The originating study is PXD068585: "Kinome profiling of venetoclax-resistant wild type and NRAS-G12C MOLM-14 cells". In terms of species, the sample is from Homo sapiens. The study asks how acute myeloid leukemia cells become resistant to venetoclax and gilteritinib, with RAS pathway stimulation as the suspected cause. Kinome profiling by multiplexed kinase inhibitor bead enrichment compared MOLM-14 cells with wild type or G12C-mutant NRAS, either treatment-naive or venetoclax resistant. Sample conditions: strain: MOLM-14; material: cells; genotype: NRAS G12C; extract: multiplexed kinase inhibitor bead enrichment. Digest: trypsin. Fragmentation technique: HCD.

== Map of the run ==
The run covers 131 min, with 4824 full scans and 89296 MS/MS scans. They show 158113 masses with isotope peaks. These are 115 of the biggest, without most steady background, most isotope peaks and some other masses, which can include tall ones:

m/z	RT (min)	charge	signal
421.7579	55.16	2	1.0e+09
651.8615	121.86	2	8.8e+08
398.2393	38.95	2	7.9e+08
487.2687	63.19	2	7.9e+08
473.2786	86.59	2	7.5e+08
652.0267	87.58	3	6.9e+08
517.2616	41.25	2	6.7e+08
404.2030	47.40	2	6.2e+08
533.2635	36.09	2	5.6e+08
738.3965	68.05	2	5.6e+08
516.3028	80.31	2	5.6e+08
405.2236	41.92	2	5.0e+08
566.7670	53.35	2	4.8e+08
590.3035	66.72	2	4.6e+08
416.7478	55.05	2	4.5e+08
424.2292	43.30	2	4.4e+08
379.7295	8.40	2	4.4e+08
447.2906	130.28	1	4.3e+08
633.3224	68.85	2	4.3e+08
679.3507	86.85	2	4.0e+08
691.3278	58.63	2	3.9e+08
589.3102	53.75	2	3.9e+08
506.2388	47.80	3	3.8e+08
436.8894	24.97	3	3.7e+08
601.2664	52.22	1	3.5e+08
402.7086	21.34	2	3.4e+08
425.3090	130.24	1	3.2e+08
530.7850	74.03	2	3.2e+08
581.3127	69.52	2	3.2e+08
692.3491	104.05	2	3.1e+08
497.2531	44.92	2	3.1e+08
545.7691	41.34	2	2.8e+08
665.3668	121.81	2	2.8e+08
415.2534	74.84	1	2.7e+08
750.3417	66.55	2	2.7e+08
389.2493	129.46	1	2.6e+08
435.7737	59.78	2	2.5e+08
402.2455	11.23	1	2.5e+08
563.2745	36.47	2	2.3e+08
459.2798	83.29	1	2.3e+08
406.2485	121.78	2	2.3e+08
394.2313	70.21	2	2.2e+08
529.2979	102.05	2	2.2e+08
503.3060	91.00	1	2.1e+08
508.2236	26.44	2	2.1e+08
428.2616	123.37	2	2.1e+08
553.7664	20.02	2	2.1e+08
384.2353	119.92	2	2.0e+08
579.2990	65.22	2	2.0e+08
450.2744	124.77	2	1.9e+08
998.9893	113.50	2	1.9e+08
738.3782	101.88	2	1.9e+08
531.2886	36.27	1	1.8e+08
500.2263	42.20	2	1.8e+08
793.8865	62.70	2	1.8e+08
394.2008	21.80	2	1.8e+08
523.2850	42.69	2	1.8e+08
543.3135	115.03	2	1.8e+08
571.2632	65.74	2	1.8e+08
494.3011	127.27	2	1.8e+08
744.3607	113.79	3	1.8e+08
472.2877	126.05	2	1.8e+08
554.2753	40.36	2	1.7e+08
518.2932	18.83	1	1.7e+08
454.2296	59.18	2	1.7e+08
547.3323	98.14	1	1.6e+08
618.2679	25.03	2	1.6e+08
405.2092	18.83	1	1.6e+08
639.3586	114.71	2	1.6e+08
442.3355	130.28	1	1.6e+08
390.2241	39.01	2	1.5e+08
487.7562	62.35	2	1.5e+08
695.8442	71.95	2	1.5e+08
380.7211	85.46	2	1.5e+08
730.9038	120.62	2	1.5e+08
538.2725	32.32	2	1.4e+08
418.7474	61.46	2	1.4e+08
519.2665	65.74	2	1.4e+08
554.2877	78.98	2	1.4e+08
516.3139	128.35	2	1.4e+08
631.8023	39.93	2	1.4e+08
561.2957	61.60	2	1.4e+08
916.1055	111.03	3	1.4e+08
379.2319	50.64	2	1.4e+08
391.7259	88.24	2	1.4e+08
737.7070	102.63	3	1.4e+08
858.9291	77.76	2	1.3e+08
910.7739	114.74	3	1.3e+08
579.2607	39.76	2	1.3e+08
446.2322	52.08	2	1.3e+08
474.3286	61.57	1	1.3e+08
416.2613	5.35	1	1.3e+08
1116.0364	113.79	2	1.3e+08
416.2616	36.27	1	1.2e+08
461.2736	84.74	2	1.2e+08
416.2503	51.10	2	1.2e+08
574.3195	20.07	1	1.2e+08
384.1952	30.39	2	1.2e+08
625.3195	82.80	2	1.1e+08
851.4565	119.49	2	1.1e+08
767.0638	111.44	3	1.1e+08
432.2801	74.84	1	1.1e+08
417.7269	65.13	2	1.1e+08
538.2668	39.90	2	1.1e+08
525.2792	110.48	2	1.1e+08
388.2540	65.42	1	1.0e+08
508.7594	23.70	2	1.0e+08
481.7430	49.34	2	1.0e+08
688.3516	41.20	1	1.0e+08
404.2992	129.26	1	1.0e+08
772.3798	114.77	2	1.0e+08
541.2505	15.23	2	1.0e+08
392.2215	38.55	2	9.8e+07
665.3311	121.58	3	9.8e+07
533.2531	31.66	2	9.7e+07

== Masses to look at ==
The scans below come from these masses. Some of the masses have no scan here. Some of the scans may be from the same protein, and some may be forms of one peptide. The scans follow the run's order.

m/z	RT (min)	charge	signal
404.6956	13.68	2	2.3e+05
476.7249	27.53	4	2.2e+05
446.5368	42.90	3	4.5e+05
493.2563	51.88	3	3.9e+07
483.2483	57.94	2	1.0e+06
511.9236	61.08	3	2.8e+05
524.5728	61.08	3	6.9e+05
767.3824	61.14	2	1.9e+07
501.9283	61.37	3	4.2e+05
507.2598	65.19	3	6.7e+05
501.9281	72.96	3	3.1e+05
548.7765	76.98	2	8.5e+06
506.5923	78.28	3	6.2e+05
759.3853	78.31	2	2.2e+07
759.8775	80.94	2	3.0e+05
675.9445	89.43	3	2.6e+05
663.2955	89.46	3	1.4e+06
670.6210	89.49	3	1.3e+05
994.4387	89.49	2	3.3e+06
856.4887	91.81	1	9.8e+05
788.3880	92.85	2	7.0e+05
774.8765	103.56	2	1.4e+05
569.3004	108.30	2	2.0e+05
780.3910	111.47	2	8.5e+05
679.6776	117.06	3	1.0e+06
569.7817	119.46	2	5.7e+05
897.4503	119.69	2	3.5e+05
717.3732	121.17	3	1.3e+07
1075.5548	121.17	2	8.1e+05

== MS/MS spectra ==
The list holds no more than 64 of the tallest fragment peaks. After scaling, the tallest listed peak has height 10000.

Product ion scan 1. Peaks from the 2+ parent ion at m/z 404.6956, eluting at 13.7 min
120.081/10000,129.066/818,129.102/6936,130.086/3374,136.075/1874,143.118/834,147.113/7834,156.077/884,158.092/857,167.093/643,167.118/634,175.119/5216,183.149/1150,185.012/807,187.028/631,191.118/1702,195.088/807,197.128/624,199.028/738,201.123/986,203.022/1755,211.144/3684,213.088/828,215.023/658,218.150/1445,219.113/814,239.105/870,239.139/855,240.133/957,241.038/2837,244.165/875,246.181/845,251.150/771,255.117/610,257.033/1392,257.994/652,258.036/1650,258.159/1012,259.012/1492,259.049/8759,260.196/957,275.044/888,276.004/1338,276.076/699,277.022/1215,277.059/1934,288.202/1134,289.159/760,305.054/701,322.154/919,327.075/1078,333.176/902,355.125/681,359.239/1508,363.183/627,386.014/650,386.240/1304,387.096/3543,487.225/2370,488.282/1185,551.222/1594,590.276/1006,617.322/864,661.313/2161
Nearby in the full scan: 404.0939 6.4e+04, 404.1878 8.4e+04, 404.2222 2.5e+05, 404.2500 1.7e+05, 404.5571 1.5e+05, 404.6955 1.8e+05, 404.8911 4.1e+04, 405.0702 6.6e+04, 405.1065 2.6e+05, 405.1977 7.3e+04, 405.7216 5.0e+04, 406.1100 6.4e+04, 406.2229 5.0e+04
Rank 1: FAEQDAK (98%)
Source protein: Peptidyl-prolyl cis-trans isomerase FKBP5 (FKBP5, Q13451)
Fragment matches:
imm. F: 120.081
y1: 147.113
y1-18: 129.102
y1-17: 130.086
y6: 661.313
a2: 191.118
y2: 218.150
y5: 590.276
y2-17: 201.123
y6-18^2: 322.154
y3: 333.176
b2: 219.113

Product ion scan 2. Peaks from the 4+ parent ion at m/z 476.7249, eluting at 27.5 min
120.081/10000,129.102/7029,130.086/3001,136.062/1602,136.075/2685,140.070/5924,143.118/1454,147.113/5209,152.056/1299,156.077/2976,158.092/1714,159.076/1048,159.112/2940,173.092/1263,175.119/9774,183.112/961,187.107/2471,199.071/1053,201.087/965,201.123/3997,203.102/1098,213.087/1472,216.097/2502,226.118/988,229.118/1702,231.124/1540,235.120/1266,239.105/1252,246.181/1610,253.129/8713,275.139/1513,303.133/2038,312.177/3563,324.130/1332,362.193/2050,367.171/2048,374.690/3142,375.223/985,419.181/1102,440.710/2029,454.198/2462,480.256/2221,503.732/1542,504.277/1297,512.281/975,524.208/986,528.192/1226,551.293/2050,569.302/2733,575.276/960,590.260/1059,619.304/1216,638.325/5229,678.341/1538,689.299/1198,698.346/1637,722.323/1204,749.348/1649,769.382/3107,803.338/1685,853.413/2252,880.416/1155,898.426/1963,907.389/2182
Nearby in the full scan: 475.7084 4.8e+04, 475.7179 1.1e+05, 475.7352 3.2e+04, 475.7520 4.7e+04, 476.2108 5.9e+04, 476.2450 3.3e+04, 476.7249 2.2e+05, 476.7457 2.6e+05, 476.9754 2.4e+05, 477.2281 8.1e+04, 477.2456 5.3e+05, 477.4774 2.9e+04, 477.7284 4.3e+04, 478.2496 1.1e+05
Rank 1: NKHPDEDAVEAEGHEVK (99%)
Source protein: Serine/threonine-protein phosphatase 4 regulatory subunit 2 (PPP4R2, Q9NY27)
Fragment matches:
y1-18: 129.102
y1: 147.113
y7: 769.382
y1-17: 130.086
y5: 569.302
b8^2: 454.198
b8: 907.389
b3-18: 362.193
y5-18: 551.293
b8^3: 303.133
y8-18^2: 440.710
y8: 898.426
y6: 698.346
y2: 246.181
b9^2: 503.732
int(EGH): 324.130
int(PDEDA): 528.192
y8-18: 880.416
b2-17: 226.118
y3: 375.223
y4: 512.281

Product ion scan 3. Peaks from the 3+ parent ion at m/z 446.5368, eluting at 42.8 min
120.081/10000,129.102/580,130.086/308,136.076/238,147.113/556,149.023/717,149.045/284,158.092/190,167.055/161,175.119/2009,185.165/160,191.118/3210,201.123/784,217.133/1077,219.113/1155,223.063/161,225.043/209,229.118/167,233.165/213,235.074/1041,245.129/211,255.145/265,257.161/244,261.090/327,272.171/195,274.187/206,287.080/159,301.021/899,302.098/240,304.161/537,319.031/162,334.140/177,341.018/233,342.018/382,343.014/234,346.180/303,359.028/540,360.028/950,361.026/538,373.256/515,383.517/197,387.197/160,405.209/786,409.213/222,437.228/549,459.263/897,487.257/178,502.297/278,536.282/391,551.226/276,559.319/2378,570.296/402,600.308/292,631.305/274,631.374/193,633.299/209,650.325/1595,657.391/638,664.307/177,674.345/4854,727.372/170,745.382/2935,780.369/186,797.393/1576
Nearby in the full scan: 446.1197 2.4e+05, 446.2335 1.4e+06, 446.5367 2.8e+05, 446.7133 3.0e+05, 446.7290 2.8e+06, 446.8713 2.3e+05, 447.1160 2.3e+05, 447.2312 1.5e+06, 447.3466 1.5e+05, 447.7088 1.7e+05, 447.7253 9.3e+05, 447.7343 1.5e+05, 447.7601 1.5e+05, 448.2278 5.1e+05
Rank 1: no peptide assigned
A peptide near this m/z would explain some peaks: FADGEVVR (2+, m/z 446.73): y1 175.119, b2 219.113, y2 274.187, b3 334.140, y3 373.256, y4 502.297, y5 559.319, y6 674.345, y7 745.382

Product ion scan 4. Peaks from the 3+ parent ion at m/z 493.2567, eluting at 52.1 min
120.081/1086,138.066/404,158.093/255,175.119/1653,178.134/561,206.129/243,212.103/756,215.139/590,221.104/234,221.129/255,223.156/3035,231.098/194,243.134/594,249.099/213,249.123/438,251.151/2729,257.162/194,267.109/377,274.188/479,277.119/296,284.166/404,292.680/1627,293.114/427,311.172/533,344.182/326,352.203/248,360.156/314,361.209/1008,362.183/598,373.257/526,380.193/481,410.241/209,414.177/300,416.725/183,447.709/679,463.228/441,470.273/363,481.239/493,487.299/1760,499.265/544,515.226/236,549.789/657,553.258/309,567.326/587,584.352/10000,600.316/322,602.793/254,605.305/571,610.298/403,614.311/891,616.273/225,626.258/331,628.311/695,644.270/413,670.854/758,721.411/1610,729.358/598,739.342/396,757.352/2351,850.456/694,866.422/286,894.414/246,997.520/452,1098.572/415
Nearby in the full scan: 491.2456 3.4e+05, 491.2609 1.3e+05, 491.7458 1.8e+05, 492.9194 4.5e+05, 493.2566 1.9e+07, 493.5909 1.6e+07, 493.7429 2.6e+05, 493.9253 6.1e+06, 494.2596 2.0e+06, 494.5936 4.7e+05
Rank 1: HLETFEHPNVVR (99%)
Source protein: Cyclin-dependent kinase 6 (CDK6, Q00534)
Fragment matches:
y5: 584.352
a2: 223.156
b2: 251.151
b6: 757.352
y4: 487.299
y1: 175.119
y5^2: 292.680
y6: 721.411
imm. F: 120.081
y6^2: 361.209
y10^2: 614.311
y11^2: 670.854
int(PN): 212.103
b5: 628.311
y7: 850.456
b7^2: 447.709
y9^2: 549.789
b3-18: 362.183
a6: 729.358
int(LE): 243.134
int(LE-28): 215.139
y5-17: 567.326
y10-18^2: 605.305
y8^2: 499.265
int(PNV): 311.172
y3: 373.257
b4: 481.239
b3: 380.193
y2: 274.188
y8: 997.520
b4-18: 463.228
int(TF): 249.123
y9: 1098.572
y5-17^2: 284.166
b5-18: 610.298
b6-18: 739.342
int(EH): 267.109
y4-17: 470.273
int(LET): 344.182
a5: 600.316
b9^2: 553.258
int(FEH): 414.177
int(FE): 277.119
a7: 866.422
int(TF-28): 221.129
y1-17: 158.093
b10^2: 602.793
b7: 894.414
int(TFEH): 515.226
int(EH-18): 249.099
int(PNVV): 410.241
y2-17: 257.162
int(ET): 231.098
y7-18^2: 416.725

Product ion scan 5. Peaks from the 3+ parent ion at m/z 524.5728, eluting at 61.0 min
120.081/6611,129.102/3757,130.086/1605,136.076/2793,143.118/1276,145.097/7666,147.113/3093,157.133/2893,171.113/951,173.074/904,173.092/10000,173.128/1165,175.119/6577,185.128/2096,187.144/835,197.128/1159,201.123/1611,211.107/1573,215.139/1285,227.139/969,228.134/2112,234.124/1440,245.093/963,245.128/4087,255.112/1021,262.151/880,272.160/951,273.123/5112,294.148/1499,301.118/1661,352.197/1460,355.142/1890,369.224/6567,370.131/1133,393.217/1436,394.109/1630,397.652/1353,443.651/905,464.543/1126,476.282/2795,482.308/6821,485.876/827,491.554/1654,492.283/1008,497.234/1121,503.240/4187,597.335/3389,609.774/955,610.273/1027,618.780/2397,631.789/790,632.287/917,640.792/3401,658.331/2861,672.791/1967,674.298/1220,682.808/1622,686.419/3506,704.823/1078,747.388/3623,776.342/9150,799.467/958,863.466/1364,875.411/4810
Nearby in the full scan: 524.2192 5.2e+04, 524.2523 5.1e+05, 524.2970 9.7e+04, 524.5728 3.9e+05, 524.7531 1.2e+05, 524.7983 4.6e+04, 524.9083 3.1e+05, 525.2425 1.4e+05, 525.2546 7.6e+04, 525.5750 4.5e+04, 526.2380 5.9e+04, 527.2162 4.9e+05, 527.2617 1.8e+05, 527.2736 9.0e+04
Rank 1: VQTGEEGM[Oxidation]PLSTIR with a calcium ion in place of two protons (+37.947 Da) (unlocalised) (40%)
Source protein: Cyclin-dependent kinase 6 (CDK6, Q00534), if the peptide is right
Fragment matches:
y1: 175.119
precursor-64^3: 503.240
y6: 686.419
y12-64^2: 640.792
y4: 476.282
b2: 228.134
y12^2: 672.791
b2-17: 211.107
b5-18: 497.234

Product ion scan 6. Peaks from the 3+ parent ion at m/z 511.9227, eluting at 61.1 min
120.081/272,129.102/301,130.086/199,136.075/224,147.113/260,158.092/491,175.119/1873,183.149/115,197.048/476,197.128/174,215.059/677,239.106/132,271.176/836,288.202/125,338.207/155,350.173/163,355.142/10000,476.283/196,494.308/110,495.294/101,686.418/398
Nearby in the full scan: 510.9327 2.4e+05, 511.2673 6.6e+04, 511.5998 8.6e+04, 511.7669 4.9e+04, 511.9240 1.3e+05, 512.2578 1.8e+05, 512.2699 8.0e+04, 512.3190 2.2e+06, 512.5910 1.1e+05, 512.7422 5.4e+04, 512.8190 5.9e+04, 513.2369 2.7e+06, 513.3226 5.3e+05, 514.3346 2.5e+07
Rank 1: VQTGEEGM[Oxidation]PLSTIR (90%)
Source protein: Cyclin-dependent kinase 6 (CDK6, Q00534)
Fragment matches:
y1: 175.119
y2-17: 271.176
y1-17: 158.092
y6: 686.418
y4: 476.283
y2: 288.202

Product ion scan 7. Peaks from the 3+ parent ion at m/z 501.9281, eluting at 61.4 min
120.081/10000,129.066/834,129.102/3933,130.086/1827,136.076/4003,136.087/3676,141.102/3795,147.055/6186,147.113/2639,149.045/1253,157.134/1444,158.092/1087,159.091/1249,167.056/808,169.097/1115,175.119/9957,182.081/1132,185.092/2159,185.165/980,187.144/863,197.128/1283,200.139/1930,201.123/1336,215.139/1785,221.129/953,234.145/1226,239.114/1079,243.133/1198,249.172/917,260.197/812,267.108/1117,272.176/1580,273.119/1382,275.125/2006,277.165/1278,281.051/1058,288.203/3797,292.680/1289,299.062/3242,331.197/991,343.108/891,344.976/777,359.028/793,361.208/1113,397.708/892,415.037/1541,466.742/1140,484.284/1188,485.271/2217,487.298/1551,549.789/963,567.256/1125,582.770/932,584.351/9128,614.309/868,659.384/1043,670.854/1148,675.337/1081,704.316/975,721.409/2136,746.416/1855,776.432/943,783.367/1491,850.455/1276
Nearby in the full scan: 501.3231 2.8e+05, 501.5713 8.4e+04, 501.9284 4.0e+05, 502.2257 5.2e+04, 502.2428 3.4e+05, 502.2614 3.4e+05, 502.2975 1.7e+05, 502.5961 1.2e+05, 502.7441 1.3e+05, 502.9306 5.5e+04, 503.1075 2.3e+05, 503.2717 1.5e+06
Compared with scan 4, this peptide measures about 26.01 Da heavier. The peaks in common include scan 4's y5, y5^2, y6, y6^2, y7, y9^2, y10^2 and y11^2. Shifted by that mass: scan 4's b2 to 277.165, b6 to 783.367.
Rank 1: [Delta:H(2)C(2)]-HLETFEHPNVVR (60%)
Source protein: Cyclin-dependent kinase 6 (CDK6, Q00534), if the peptide is right
Fragment matches:
imm. F: 120.081
y1: 175.119
y5: 584.351
a1: 136.087
y6: 721.409
y4: 487.298
b6: 783.367
y5^2: 292.680
b2: 277.165
y7: 850.455
y11^2: 670.854
y6^2: 361.208
y1-17: 158.092
y9^2: 549.789
a2: 249.172
y10^2: 614.309

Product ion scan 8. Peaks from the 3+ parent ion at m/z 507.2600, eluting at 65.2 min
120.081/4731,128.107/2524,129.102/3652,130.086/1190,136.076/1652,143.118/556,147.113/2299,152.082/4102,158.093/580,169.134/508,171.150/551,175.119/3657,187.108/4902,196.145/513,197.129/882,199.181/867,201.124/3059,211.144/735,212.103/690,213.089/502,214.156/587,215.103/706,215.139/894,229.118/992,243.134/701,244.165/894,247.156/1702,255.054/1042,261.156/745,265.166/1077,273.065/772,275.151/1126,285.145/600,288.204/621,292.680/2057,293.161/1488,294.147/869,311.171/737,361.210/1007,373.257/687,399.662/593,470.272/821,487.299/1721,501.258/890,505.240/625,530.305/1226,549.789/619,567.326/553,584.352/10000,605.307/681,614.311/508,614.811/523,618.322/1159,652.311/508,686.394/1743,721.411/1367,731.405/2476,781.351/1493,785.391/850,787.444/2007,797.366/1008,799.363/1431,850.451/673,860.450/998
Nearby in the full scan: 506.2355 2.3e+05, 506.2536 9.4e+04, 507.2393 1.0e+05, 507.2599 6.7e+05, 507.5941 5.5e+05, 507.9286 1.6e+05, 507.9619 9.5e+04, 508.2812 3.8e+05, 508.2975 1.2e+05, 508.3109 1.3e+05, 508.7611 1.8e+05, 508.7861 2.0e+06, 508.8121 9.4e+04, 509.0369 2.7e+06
Compared with scan 4, this peptide measures about 42.01 Da heavier. Shared peaks include scan 4's y4, y5, y5^2, y6, y6^2, y7, y9^2 and y10^2. Moved by the same mass: scan 4's b2 to 293.161, b6 to 799.363.
Rank 1: [Acetyl]-HLETFEHPNVVR (75%)
Source protein: Cyclin-dependent kinase 6 (CDK6, Q00534), if the peptide is right
Fragment matches:
y5: 584.352
imm. F: 120.081
a1: 152.082
y1: 175.119
y5^2: 292.680
y4: 487.299
b6-18: 781.351
b2: 293.161
b6: 799.363
y6: 721.411
b2-18: 275.151
a2: 265.166
y6^2: 361.210
int(LE-28): 215.139
precursor-18^3: 501.258
y4-17: 470.272
int(PNV): 311.171
int(LE): 243.134
int(PN): 212.103
y3: 373.257
y10-18^2: 605.307
y7: 850.451
b4-18: 505.240
y9^2: 549.789
y1-17: 158.093
y5-17: 567.326
y10^2 M+1: 614.811
y10^2: 614.311
b5-18: 652.311

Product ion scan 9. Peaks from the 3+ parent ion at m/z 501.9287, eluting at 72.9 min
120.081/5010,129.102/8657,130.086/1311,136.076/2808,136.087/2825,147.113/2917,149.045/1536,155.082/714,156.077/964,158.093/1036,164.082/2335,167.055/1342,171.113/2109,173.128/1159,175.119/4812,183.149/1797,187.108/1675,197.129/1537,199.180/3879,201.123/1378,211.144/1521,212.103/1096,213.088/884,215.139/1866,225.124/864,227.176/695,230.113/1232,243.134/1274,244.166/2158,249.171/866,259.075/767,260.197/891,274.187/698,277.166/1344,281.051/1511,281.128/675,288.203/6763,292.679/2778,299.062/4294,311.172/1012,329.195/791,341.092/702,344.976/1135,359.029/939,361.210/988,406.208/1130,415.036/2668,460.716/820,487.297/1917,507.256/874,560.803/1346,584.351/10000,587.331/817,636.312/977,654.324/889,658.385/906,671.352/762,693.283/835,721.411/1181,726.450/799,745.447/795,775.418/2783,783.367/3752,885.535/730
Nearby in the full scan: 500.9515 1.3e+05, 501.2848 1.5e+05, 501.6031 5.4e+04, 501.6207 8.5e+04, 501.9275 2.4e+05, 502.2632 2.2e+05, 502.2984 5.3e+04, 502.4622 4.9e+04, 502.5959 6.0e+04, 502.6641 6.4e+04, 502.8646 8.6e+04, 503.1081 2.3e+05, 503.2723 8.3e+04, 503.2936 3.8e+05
Against scan 4, this peptide measures about 26.02 Da heavier. Shared peaks include scan 4's y1, y2, y4, y5, y5^2, y6 and y6^2. Shifted by that mass: scan 4's b2 to 277.166, b3 to 406.208, b4 to 507.256, b5 to 654.324, b6 to 783.367.
Rank 1: [Delta:H(2)C(2)]-HLETFEHPNVVR (85%)
Source protein: Cyclin-dependent kinase 6 (CDK6, Q00534)
Fragment matches:
y5: 584.351
imm. F: 120.081
y1: 175.119
b6: 783.367
a1: 136.087
y5^2: 292.679
b1: 164.082
y4: 487.297
b2: 277.166
y6: 721.411
b3: 406.208
y1-17: 158.093
int(PNV): 311.172
y6^2: 361.210
b5-18: 636.312
b5: 654.324
b4: 507.256
a2: 249.171
b7^2: 460.716
y2: 274.187

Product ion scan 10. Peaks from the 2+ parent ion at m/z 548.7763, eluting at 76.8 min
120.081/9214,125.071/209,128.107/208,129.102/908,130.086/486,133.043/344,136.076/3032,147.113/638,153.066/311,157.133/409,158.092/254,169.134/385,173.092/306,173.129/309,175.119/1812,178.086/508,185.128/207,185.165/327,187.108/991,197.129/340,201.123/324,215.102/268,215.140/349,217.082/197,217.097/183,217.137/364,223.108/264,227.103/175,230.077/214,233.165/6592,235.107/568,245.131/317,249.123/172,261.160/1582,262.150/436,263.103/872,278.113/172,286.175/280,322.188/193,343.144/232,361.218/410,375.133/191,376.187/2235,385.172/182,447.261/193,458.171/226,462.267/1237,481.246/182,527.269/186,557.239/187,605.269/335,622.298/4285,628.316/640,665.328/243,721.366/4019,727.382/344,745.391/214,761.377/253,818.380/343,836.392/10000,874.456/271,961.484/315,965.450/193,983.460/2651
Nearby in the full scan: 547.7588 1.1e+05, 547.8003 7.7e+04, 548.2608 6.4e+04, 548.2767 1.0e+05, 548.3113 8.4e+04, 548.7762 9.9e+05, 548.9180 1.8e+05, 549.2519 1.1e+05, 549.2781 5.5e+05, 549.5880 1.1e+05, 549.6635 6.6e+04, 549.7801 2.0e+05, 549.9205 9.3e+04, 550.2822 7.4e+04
Rank 1: LFDVC[Carbamidomethyl]TVSR (99%)
Source protein: Cyclin-dependent kinase 6 (CDK6, Q00534)
Fragment matches:
y7: 836.392
imm. F: 120.081
a2: 233.165
y5: 622.298
y6: 721.366
y8: 983.460
b3: 376.187
y1: 175.119
b2: 261.160
y4: 462.267
int(VS): 187.108
int(FD): 263.103
int(FD-28): 235.107
y2: 262.150
y3: 361.218
imm. C(cam): 133.043
y7-18: 818.380
y5-17: 605.269
int(TV): 201.123
int(TV-28): 173.129
int(DV): 215.102
y1-17: 158.092
y8-18: 965.450
int(DVC[Carbamidomethyl]): 375.133
Further peaks fit a co-eluting peptide: GSYNDFSFVTHTNR (3+, m/z 548.92): y4 527.269, y5 628.316, y6 727.382, y7 874.456, y8 961.484

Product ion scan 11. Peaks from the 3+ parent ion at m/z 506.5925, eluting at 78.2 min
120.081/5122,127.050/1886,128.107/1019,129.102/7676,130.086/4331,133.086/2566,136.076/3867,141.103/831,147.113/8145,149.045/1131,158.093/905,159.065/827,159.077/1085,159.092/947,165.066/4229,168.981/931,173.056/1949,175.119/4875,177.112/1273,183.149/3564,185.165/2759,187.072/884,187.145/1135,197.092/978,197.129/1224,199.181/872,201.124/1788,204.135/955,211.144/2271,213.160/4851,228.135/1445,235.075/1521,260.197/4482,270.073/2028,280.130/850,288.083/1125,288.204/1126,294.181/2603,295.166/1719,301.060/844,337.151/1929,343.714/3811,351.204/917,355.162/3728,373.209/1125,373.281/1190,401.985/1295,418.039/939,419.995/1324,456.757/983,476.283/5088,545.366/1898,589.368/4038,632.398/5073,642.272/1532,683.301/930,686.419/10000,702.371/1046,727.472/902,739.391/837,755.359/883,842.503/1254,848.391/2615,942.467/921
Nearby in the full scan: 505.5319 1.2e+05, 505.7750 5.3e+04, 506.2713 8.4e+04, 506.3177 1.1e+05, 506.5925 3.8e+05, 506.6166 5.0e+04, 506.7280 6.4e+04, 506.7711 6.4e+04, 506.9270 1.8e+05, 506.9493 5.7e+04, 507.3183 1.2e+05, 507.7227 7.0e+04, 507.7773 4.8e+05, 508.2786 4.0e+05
Against scan 6, the neutral mass is about 15.99 Da lighter. The peaks in common include scan 6's y1, y2, y4 and y6.
Rank 1: VQTGEEGMPLSTIR (90%)
Source protein: Cyclin-dependent kinase 6 (CDK6, Q00534)
Fragment matches:
y6: 686.419
y4: 476.283
y1: 175.119
y5: 589.368
y6^2: 343.714
b2: 228.135
y2: 288.204
b7-18: 683.301
y1-17: 158.093

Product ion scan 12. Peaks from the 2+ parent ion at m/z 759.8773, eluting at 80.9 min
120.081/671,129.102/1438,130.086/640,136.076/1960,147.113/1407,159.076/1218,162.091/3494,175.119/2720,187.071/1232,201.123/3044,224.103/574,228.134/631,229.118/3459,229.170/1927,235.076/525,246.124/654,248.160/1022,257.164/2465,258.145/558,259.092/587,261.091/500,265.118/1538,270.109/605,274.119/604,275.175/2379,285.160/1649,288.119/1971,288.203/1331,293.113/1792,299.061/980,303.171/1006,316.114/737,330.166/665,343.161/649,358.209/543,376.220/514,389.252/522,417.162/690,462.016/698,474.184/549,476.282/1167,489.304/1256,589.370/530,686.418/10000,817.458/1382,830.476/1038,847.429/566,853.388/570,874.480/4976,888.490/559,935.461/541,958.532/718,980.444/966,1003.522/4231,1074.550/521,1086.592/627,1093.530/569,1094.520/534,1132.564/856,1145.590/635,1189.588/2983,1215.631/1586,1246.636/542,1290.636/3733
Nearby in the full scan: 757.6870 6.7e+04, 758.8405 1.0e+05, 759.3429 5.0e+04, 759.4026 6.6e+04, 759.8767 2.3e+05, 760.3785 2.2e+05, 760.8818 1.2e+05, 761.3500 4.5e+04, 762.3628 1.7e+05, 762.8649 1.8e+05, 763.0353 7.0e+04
Compared with scan 11, this peptide measures about 0.98 Da heavier. The peaks in common include that scan's y1, y2, y4, y5 and y6. Shifted by that mass: that scan's b2 to 229.118.
Rank 1: VQ[Deamidated]TGEEGMPLSTIR (98%)
Source protein: Cyclin-dependent kinase 6 (CDK6, Q00534)
Fragment matches:
y6: 686.418
y8: 874.480
y9: 1003.522
y12: 1290.636
b2: 229.118
a2: 201.123
y11: 1189.588
y1: 175.119
int(Q[Deamidated]TG): 288.119
y7: 817.458
y2: 288.203
int(GE): 187.071
int(TG): 159.076
y4: 476.282
y10: 1132.564
int(GEE): 316.114
int(Q[Deamidated]TGE): 417.162
b3: 330.166
int(Q[Deamidated]TG-18): 270.109
int(EE): 259.092
y5: 589.370
y3: 389.252

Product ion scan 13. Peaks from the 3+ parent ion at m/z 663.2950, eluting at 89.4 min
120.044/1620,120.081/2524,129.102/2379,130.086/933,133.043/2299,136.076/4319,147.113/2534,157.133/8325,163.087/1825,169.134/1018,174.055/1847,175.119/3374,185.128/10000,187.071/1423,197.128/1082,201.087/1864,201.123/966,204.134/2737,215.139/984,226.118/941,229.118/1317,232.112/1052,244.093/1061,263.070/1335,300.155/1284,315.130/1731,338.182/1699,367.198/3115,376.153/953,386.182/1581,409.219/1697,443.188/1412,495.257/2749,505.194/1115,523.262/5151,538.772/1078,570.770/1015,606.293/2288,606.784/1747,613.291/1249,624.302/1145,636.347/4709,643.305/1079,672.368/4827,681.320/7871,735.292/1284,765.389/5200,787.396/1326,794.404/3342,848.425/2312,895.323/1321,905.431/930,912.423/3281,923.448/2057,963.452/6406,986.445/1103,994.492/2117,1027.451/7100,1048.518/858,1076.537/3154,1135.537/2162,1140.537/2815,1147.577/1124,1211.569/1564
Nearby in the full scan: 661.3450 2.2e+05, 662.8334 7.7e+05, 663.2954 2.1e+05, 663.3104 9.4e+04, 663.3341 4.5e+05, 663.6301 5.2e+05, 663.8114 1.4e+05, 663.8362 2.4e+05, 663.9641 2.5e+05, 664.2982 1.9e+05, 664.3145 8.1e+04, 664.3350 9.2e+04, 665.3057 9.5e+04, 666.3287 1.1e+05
Rank 1: ADQQYEC[Carbamidomethyl]VAEIGEGAYGK (99%)
Source protein: Cyclin-dependent kinase 6 (CDK6, Q00534)
Fragment matches:
y7: 681.320
imm. Y: 136.076
y8: 794.404
y3: 367.198
y5: 495.257
y2: 204.134
y1: 147.113
y1-18: 129.102
imm. C(cam): 133.043
y6-18: 606.293
y10: 994.492
y9: 923.448
b3: 315.130
b2: 187.071
b4: 443.188
b7: 895.323
int(VAE): 300.155
b6: 735.292
y6: 624.302
y11-17^2: 538.772
int(GEG): 244.093
y1-17: 130.086
y9-18: 905.431
Further peaks fit a co-eluting peptide: LALDM[Oxidation]EINAYR (2+, m/z 662.83): y1 175.119, b2 185.128, y2 338.182, y3 409.219, y4 523.262, y5 636.347, y6 765.389, y7 912.423, y8 1027.451, y9 1140.537, y10 1211.569

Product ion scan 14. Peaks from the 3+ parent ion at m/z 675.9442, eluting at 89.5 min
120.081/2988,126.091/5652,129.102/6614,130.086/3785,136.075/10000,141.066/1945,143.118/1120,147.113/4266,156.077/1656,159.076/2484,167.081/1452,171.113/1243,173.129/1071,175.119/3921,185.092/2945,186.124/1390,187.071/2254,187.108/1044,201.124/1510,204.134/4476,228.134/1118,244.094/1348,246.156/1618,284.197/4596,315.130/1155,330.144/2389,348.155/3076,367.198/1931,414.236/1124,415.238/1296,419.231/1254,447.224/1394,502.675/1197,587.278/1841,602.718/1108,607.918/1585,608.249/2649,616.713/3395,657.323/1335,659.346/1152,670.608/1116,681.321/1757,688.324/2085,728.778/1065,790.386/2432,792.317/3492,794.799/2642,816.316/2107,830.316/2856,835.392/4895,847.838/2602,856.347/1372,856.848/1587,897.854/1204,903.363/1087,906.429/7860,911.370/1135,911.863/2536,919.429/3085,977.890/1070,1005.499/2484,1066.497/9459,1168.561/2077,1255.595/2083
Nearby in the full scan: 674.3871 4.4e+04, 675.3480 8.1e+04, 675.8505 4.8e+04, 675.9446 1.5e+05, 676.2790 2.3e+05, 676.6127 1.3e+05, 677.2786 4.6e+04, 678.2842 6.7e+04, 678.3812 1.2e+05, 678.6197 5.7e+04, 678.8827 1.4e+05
Rank 1: ADQQYEC[Carbamidomethyl]VAEIGEGAYGK + a calcium ion in place of two protons (+37.947 Da) (site open) (40%)
Source protein: Cyclin-dependent kinase 6 (CDK6, Q00534), if the peptide is right
Fragment matches:
imm. Y: 136.075
y1-18: 129.102
y2: 204.134
y1: 147.113
y1-17: 130.086
y14^2: 792.317
y15-17^2: 847.838
y16-17^2: 911.863
a2: 159.076
b2: 187.071
y3: 367.198
y7: 681.321
y15^2 M+1: 856.848
y2-18: 186.124
y15^2: 856.347
int(GEG): 244.094
b3: 315.130
y16-18^2: 911.370
y17^2: 977.890
y2-17: 187.108

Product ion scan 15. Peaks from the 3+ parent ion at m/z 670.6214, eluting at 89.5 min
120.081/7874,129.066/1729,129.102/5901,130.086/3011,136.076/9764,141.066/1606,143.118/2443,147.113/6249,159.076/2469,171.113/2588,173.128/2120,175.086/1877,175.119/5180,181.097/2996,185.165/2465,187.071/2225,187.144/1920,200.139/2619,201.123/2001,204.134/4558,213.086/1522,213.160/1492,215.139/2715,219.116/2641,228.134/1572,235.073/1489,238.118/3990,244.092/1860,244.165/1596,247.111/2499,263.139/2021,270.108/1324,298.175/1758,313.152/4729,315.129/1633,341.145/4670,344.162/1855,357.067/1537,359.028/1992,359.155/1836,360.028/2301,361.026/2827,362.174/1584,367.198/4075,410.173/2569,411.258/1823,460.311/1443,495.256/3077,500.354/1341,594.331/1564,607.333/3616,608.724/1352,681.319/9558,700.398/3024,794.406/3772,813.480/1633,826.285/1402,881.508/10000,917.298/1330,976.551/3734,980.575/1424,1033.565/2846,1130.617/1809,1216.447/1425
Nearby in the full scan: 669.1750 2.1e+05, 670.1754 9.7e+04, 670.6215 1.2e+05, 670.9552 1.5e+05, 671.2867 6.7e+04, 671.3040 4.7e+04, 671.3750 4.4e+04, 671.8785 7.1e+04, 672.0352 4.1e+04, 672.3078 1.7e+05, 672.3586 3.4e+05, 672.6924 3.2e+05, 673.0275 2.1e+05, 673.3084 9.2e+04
Compared with scan 13, the neutral mass is about 21.98 Da heavier. Recurring here: that scan's b2, b3, y1, y2, y3, y5, y7 and y8. Shifted by that mass: that scan's b7 to 917.298.
Rank 1: ADQQYEC[Carbamidomethyl]VAEIGEGAYGK + a sodium ion in place of a proton (+21.982 Da) (site open) (90%)
Source protein: Cyclin-dependent kinase 6 (CDK6, Q00534)
Fragment matches:
imm. Y: 136.076
y7: 681.319
y1: 147.113
y1-18: 129.102
y2: 204.134
y3: 367.198
y8: 794.406
y5: 495.256
y1-17: 130.086
a2: 159.076
b2: 187.071
int(GEG): 244.092
b3: 315.129
b10: 1216.447
b7: 917.298

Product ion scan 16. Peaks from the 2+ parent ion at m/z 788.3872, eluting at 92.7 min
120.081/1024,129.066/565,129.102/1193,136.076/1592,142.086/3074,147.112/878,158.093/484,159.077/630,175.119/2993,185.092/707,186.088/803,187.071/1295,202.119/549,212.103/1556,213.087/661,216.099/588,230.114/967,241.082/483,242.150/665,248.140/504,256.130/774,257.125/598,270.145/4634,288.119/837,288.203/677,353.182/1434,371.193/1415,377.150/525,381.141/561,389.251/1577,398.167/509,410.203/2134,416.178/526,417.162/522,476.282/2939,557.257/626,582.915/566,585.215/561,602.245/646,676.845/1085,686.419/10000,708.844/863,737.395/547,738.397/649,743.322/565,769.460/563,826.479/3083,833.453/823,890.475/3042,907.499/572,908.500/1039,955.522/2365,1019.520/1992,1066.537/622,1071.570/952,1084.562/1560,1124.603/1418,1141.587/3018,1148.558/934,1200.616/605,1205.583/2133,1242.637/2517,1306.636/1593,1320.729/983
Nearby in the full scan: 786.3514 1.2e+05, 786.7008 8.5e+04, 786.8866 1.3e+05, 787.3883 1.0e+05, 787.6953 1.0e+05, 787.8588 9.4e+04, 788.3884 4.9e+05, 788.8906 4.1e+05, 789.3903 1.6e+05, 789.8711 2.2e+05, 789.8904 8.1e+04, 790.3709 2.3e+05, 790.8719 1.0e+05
Relative to scan 6, this peptide measures about 42.01 Da heavier. The peaks in common include that scan's y1, y2, y4 and y6.
Rank 1: [Acetyl]-VQTGEEGM[Oxidation]PLSTIR (90%)
Source protein: Cyclin-dependent kinase 6 (CDK6, Q00534)
Fragment matches:
y6: 686.419
b2: 270.145
y8-64: 826.479
b1: 142.086
y8: 890.475
y11-64: 1141.587
y1: 175.119
y4: 476.282
y12-64: 1242.637
y9-64: 955.522
b4-18: 410.203
y11: 1205.583
y9: 1019.520
y12: 1306.636
y3: 389.251
y10-64: 1084.562
int(QT-18): 212.103
b3-18: 353.182
b3: 371.193
int(GE): 187.071
int(QT): 230.114
y10: 1148.558
y13-18^2: 708.844
int(TGE): 288.119
y7: 833.453
y2: 288.203
a2: 242.150
int(TG): 159.077
b5: 557.257
b7: 743.322
y7-64: 769.460
int(QT-28): 202.119
int(QTGE): 416.178
int(TGEE): 417.162
y1-17: 158.093

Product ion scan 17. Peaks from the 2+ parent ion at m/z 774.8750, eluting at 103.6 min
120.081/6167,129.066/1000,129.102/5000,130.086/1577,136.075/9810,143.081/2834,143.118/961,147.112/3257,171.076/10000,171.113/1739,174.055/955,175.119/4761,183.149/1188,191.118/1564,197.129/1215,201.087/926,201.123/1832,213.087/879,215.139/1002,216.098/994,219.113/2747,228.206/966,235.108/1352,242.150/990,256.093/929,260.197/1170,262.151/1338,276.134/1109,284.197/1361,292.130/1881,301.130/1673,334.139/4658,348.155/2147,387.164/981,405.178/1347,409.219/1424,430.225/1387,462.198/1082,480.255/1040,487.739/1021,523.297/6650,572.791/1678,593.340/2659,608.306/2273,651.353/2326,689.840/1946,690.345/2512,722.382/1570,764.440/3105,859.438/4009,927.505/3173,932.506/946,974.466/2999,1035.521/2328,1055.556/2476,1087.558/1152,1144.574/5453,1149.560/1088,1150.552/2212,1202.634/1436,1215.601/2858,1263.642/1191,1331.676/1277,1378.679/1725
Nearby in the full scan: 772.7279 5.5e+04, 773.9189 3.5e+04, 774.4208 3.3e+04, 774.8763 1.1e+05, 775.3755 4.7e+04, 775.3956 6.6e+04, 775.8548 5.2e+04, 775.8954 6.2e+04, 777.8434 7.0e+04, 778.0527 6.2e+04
Rank 1: [Acetyl]-QYAGLDHELAFSR (90%)
Source protein: Sigma non-opioid intracellular receptor 1 (SIGMAR1, Q99720)
Fragment matches:
b1: 171.076
imm. Y: 136.075
imm. F: 120.081
y10: 1144.574
y1: 175.119
b2: 334.139
y7: 859.438
y8: 974.466
y11: 1215.601
a1: 143.081
int(AF): 219.113
y5: 593.340
y12^2 M+1: 690.345
y11^2: 608.306
y12^2: 689.840
int(YAG): 292.130
int(GL): 171.113
y12: 1378.679
y10^2: 572.791
y6: 722.382
int(AF-28): 191.118
y3: 409.219
y7^2: 430.225
int(YA): 235.108
b3: 405.178
y2: 262.151
y9: 1087.558
b4: 462.198
y4: 480.255
y8^2: 487.739
int(AG): 129.066
int(AGL): 242.150
b3-18: 387.164
int(GL-28): 143.118

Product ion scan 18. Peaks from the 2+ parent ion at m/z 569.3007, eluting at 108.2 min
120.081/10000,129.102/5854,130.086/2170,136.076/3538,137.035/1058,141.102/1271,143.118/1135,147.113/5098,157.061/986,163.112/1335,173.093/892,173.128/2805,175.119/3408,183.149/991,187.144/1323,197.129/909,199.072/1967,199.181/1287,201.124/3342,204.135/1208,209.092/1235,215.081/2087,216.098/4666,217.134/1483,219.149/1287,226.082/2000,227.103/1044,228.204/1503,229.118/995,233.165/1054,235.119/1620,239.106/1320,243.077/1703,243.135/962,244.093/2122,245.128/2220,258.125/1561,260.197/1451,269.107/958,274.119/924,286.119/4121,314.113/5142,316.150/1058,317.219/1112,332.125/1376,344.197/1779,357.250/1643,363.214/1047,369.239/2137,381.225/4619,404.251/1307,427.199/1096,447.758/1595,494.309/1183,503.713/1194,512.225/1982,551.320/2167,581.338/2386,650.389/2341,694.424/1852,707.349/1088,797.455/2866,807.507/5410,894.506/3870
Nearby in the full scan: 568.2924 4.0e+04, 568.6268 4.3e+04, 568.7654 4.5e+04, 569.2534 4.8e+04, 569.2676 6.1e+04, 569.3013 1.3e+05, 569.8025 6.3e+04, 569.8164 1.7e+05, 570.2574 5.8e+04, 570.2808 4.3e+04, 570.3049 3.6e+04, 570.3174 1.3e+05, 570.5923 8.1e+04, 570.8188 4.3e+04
Rank 1: NEPFVFSLGK (99%)
Source protein: Peptidyl-prolyl cis-trans isomerase FKBP5 (FKBP5, Q13451)
Fragment matches:
imm. F: 120.081
y1-18: 129.102
y1: 147.113
a2: 216.098
y8: 894.506
y7: 797.455
y6: 650.389
y1-17: 130.086
y5: 551.320
b2: 244.093
b2-18: 226.082
int(PFV): 344.197
y8^2: 447.758
y4: 404.251
y2: 204.135
y3: 317.219

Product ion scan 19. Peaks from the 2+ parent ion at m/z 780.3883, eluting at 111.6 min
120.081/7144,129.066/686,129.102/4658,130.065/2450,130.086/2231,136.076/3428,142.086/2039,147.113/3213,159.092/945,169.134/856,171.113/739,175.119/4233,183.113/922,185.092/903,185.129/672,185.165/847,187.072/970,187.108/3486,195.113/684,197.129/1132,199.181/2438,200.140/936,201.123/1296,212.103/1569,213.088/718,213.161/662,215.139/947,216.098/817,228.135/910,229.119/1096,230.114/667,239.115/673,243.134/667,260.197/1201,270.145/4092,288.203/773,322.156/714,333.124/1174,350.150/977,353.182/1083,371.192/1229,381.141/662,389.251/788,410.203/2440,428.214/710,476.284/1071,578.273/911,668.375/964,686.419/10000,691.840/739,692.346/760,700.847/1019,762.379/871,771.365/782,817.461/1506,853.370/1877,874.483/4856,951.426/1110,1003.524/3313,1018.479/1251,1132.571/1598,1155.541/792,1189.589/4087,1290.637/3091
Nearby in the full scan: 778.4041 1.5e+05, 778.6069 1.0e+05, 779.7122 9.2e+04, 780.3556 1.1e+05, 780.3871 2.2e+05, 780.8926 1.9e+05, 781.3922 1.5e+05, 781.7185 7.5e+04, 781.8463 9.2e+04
Compared with scan 16, this peptide measures about 16.00 Da lighter. Shared peaks include scan 16's b1, b2, b3, y1, y2, y3, y4 and y6. Shifted by that mass: that scan's y7 to 817.461, y8 to 874.483, y9 to 1003.524, y10 to 1132.571, y11 to 1189.589.
Rank 1: [Acetyl]-VQTGEEGMPLSTIR (90%)
Source protein: Cyclin-dependent kinase 6 (CDK6, Q00534)
Fragment matches:
y6: 686.419
y8: 874.483
y1: 175.119
b2: 270.145
y11: 1189.589
y9: 1003.524
y12: 1290.637
b4-18: 410.203
b1: 142.086
y10: 1132.571
int(QT-18): 212.103
y7: 817.461
int(LS): 201.123
b3: 371.192
int(TI-18): 197.129
b3-18: 353.182
y4: 476.284
y13-18^2: 700.847
int(GE): 187.072
int(TI): 215.139
int(LS-18): 183.113
y3: 389.251
y2: 288.203
b4: 428.214
int(QT): 230.114

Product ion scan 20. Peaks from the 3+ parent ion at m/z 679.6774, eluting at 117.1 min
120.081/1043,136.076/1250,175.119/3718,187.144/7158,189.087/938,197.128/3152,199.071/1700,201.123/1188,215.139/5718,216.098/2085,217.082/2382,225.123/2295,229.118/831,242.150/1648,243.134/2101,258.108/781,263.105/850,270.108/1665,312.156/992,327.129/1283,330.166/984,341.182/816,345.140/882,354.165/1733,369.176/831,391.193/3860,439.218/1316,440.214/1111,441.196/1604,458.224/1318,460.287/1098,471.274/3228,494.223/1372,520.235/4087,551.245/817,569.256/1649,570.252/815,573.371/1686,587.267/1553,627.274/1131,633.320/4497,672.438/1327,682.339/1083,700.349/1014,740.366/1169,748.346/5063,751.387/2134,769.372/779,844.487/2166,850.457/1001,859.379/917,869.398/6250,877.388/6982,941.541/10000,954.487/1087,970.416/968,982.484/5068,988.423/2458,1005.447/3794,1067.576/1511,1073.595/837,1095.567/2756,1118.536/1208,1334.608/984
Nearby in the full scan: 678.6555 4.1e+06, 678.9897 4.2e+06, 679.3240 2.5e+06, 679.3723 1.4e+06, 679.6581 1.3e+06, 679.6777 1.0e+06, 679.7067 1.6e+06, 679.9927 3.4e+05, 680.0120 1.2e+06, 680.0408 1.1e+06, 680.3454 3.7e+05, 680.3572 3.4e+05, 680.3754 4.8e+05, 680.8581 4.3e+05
Rank 1: none found

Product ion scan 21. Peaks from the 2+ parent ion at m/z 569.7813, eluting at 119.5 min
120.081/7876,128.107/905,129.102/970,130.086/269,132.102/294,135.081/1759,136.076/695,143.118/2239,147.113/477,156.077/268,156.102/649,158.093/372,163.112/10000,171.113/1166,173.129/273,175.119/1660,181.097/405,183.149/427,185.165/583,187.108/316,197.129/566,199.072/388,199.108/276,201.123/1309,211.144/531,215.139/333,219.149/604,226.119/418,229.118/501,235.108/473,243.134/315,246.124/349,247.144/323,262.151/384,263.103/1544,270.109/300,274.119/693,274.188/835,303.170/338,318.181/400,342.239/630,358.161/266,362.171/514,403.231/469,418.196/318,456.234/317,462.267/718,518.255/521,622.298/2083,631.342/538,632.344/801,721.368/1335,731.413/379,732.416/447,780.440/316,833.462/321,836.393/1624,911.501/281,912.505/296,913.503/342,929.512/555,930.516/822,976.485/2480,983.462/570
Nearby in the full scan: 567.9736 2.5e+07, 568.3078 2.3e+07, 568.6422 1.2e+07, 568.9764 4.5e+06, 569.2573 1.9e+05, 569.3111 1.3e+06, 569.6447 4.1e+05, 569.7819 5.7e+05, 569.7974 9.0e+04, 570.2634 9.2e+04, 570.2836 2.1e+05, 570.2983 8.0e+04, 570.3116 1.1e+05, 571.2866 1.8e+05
Compared with scan 10, the neutral mass is about 42.01 Da heavier. The peaks in common include that scan's y1, y2, y4, y5, y6, y7 and y8. Shifted by that mass: scan 10's b2 to 303.170, b3 to 418.196.
Rank 1: [Acetyl]-LFDVC[Carbamidomethyl]TVSR (85%)
Source protein: Cyclin-dependent kinase 6 (CDK6, Q00534)
Fragment matches:
imm. F: 120.081
y5: 622.298
y1: 175.119
y7: 836.393
y6: 721.368
a1: 128.107
y4: 462.267
b1: 156.102
y8: 983.462
int(FDV): 362.171
y2: 262.151
y1-17: 158.093
b2: 303.170
b3: 418.196

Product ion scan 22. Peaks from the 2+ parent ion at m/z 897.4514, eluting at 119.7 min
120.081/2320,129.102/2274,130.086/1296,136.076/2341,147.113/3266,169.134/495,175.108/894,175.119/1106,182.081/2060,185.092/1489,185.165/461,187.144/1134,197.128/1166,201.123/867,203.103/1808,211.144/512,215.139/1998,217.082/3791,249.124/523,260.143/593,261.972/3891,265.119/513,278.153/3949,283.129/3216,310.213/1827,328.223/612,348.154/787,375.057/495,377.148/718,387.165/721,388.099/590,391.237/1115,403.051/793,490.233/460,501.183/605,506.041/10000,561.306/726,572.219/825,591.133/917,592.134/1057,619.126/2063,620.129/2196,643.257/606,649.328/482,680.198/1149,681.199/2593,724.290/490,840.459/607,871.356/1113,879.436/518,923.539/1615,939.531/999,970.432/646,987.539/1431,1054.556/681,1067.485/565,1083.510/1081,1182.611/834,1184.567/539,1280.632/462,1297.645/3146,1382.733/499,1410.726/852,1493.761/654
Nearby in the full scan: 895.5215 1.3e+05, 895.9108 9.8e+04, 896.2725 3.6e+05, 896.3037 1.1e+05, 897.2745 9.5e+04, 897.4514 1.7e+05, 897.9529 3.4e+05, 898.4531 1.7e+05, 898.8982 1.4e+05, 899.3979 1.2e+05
Rank 1: LTLVFEHVDQDLTTY (99%)
Source protein: Cyclin-dependent kinase 6 (CDK6, Q00534)
Fragment matches:
y2: 283.129
b11: 1297.645
imm. Y: 136.076
imm. F: 120.081
y1: 182.081
b2: 215.139
b3-18: 310.213
b2-18: 197.128
a2: 187.144
b8: 939.531
b12: 1410.726
b10: 1182.611
b9: 1054.556
b13-18: 1493.761
b3: 328.223
b7: 840.459
y2-18: 265.119
a12: 1382.733
b11^2: 649.328

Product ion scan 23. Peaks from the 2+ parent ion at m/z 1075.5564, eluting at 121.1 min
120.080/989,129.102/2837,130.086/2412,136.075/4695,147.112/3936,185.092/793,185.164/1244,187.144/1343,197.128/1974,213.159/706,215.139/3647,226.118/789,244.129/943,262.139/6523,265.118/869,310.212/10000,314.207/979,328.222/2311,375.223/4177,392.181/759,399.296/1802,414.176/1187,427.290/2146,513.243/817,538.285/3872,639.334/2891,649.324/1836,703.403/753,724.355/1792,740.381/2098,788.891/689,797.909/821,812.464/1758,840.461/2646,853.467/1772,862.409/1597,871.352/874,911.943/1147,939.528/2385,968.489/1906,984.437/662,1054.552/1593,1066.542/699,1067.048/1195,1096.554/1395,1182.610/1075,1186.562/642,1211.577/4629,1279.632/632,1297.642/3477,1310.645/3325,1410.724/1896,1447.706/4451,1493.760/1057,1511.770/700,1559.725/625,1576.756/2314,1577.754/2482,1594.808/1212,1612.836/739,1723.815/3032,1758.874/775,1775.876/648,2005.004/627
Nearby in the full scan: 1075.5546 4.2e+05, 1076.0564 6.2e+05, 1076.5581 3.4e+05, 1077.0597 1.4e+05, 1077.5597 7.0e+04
Against scan 22, this peptide measures about 356.21 Da heavier. Recurring here: scan 22's b3, b7, b8, b9, b10, b11, b11^2 and b12. Shifted by that mass: scan 22's y1 to 538.285 (y4 here), y2 to 639.334 (y5 here).
Rank 1: LTLVFEHVDQDLTTYLDK (99%)
Source protein: Cyclin-dependent kinase 6 (CDK6, Q00534)
Fragment matches:
b3-18: 310.212
y2: 262.139
imm. Y: 136.075
y10: 1211.577
y12: 1447.706
y3: 375.223
y1: 147.112
y4: 538.285
b2: 215.139
b11: 1297.642
y11: 1310.645
y14: 1723.815
y5: 639.334
y1-18: 129.102
b7: 840.461
y13 M+1: 1577.754
y1-17: 130.086
b8: 939.528
y13: 1576.756
b3: 328.222
b4: 427.290
y6: 740.381
b2-18: 197.128
y8: 968.489
b12: 1410.724
b11^2: 649.324
a4: 399.296
y12^2: 724.355
y7: 853.467
a7: 812.464
y14^2: 862.409
b9: 1054.552
y9: 1096.554
a2: 187.144
int(LV-28): 185.164
b14-18: 1594.808
precursor-17^2: 1067.048
int(FEH): 414.176
y15^2: 911.943
b10: 1182.610
b13-18: 1493.760
imm. F: 120.080
int(TLV): 314.207
y2-18: 244.129
int(TY): 265.118
b14-18^2: 797.909
int(VFEH): 513.243
int(YLD): 392.181
b6: 703.403
int(LV): 213.159
b13: 1511.770
precursor-18^2: 1066.542
b15: 1775.876
b11-18: 1279.632
y13-17: 1559.725

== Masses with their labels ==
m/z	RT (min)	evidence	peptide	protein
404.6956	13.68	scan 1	FAEQDAK	FKBP5
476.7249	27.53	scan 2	NKHPDEDAVEAEGHEVK	PPP4R2
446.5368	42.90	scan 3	not assigned	-
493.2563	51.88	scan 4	HLETFEHPNVVR	CDK6
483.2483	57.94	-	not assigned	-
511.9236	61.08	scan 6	VQTGEEGM[Oxidation]PLSTIR	CDK6
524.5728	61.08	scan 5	VQTGEEGM[Oxidation]PLSTIR and a calcium ion in place of two protons (+37.947 Da), position not fixed by the fragments (only a guess)	CDK6, if the peptide is right
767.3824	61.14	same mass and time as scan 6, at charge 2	VQTGEEGM[Oxidation]PLSTIR	CDK6
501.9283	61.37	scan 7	[Delta:H(2)C(2)]-HLETFEHPNVVR (uncertain)	CDK6, if the peptide is right
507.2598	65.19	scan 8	[Acetyl]-HLETFEHPNVVR (uncertain)	CDK6, if the peptide is right
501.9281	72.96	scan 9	[Delta:H(2)C(2)]-HLETFEHPNVVR	CDK6
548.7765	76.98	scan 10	LFDVC[Carbamidomethyl]TVSR	CDK6
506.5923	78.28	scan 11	VQTGEEGMPLSTIR	CDK6
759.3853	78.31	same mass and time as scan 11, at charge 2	VQTGEEGMPLSTIR	CDK6
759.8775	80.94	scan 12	VQ[Deamidated]TGEEGMPLSTIR	CDK6
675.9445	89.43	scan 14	ADQQYEC[Carbamidomethyl]VAEIGEGAYGK, carrying a calcium ion in place of two protons (+37.947 Da) at an undetermined site (only a guess)	CDK6, if the peptide is right
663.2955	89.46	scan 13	ADQQYEC[Carbamidomethyl]VAEIGEGAYGK	CDK6
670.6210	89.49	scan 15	ADQQYEC[Carbamidomethyl]VAEIGEGAYGK, carrying a sodium ion in place of a proton (+21.982 Da) at an undetermined site	CDK6
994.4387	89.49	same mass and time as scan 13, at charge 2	ADQQYEC[Carbamidomethyl]VAEIGEGAYGK	CDK6
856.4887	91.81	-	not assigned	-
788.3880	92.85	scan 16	[Acetyl]-VQTGEEGM[Oxidation]PLSTIR	CDK6
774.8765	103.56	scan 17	[Acetyl]-QYAGLDHELAFSR	SIGMAR1
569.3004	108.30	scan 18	NEPFVFSLGK	FKBP5
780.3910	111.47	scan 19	[Acetyl]-VQTGEEGMPLSTIR	CDK6
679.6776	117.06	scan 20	not assigned	-
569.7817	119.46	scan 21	[Acetyl]-LFDVC[Carbamidomethyl]TVSR	CDK6
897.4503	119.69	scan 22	LTLVFEHVDQDLTTY	CDK6
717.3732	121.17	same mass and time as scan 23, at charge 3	LTLVFEHVDQDLTTYLDK	CDK6
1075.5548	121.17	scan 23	LTLVFEHVDQDLTTYLDK	CDK6

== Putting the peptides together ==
- Scans 1 and 18: 2 peptides of Peptidyl-prolyl cis-trans isomerase FKBP5 (FKBP5, Q13451). These scans cover residues 74-83 and 416-422 of its 457 residues.
- Scans 4, 6, 9, 10, 11, 12, 13, 15, 16, 19, 21, 22 and 23: 6 peptides of Cyclin-dependent kinase 6 (CDK6, Q00534). These scans cover residues 9-26, 47-60, 67-87 and 94-111 of its 326 residues. Scans 5, 7, 8 and 14 may belong here too.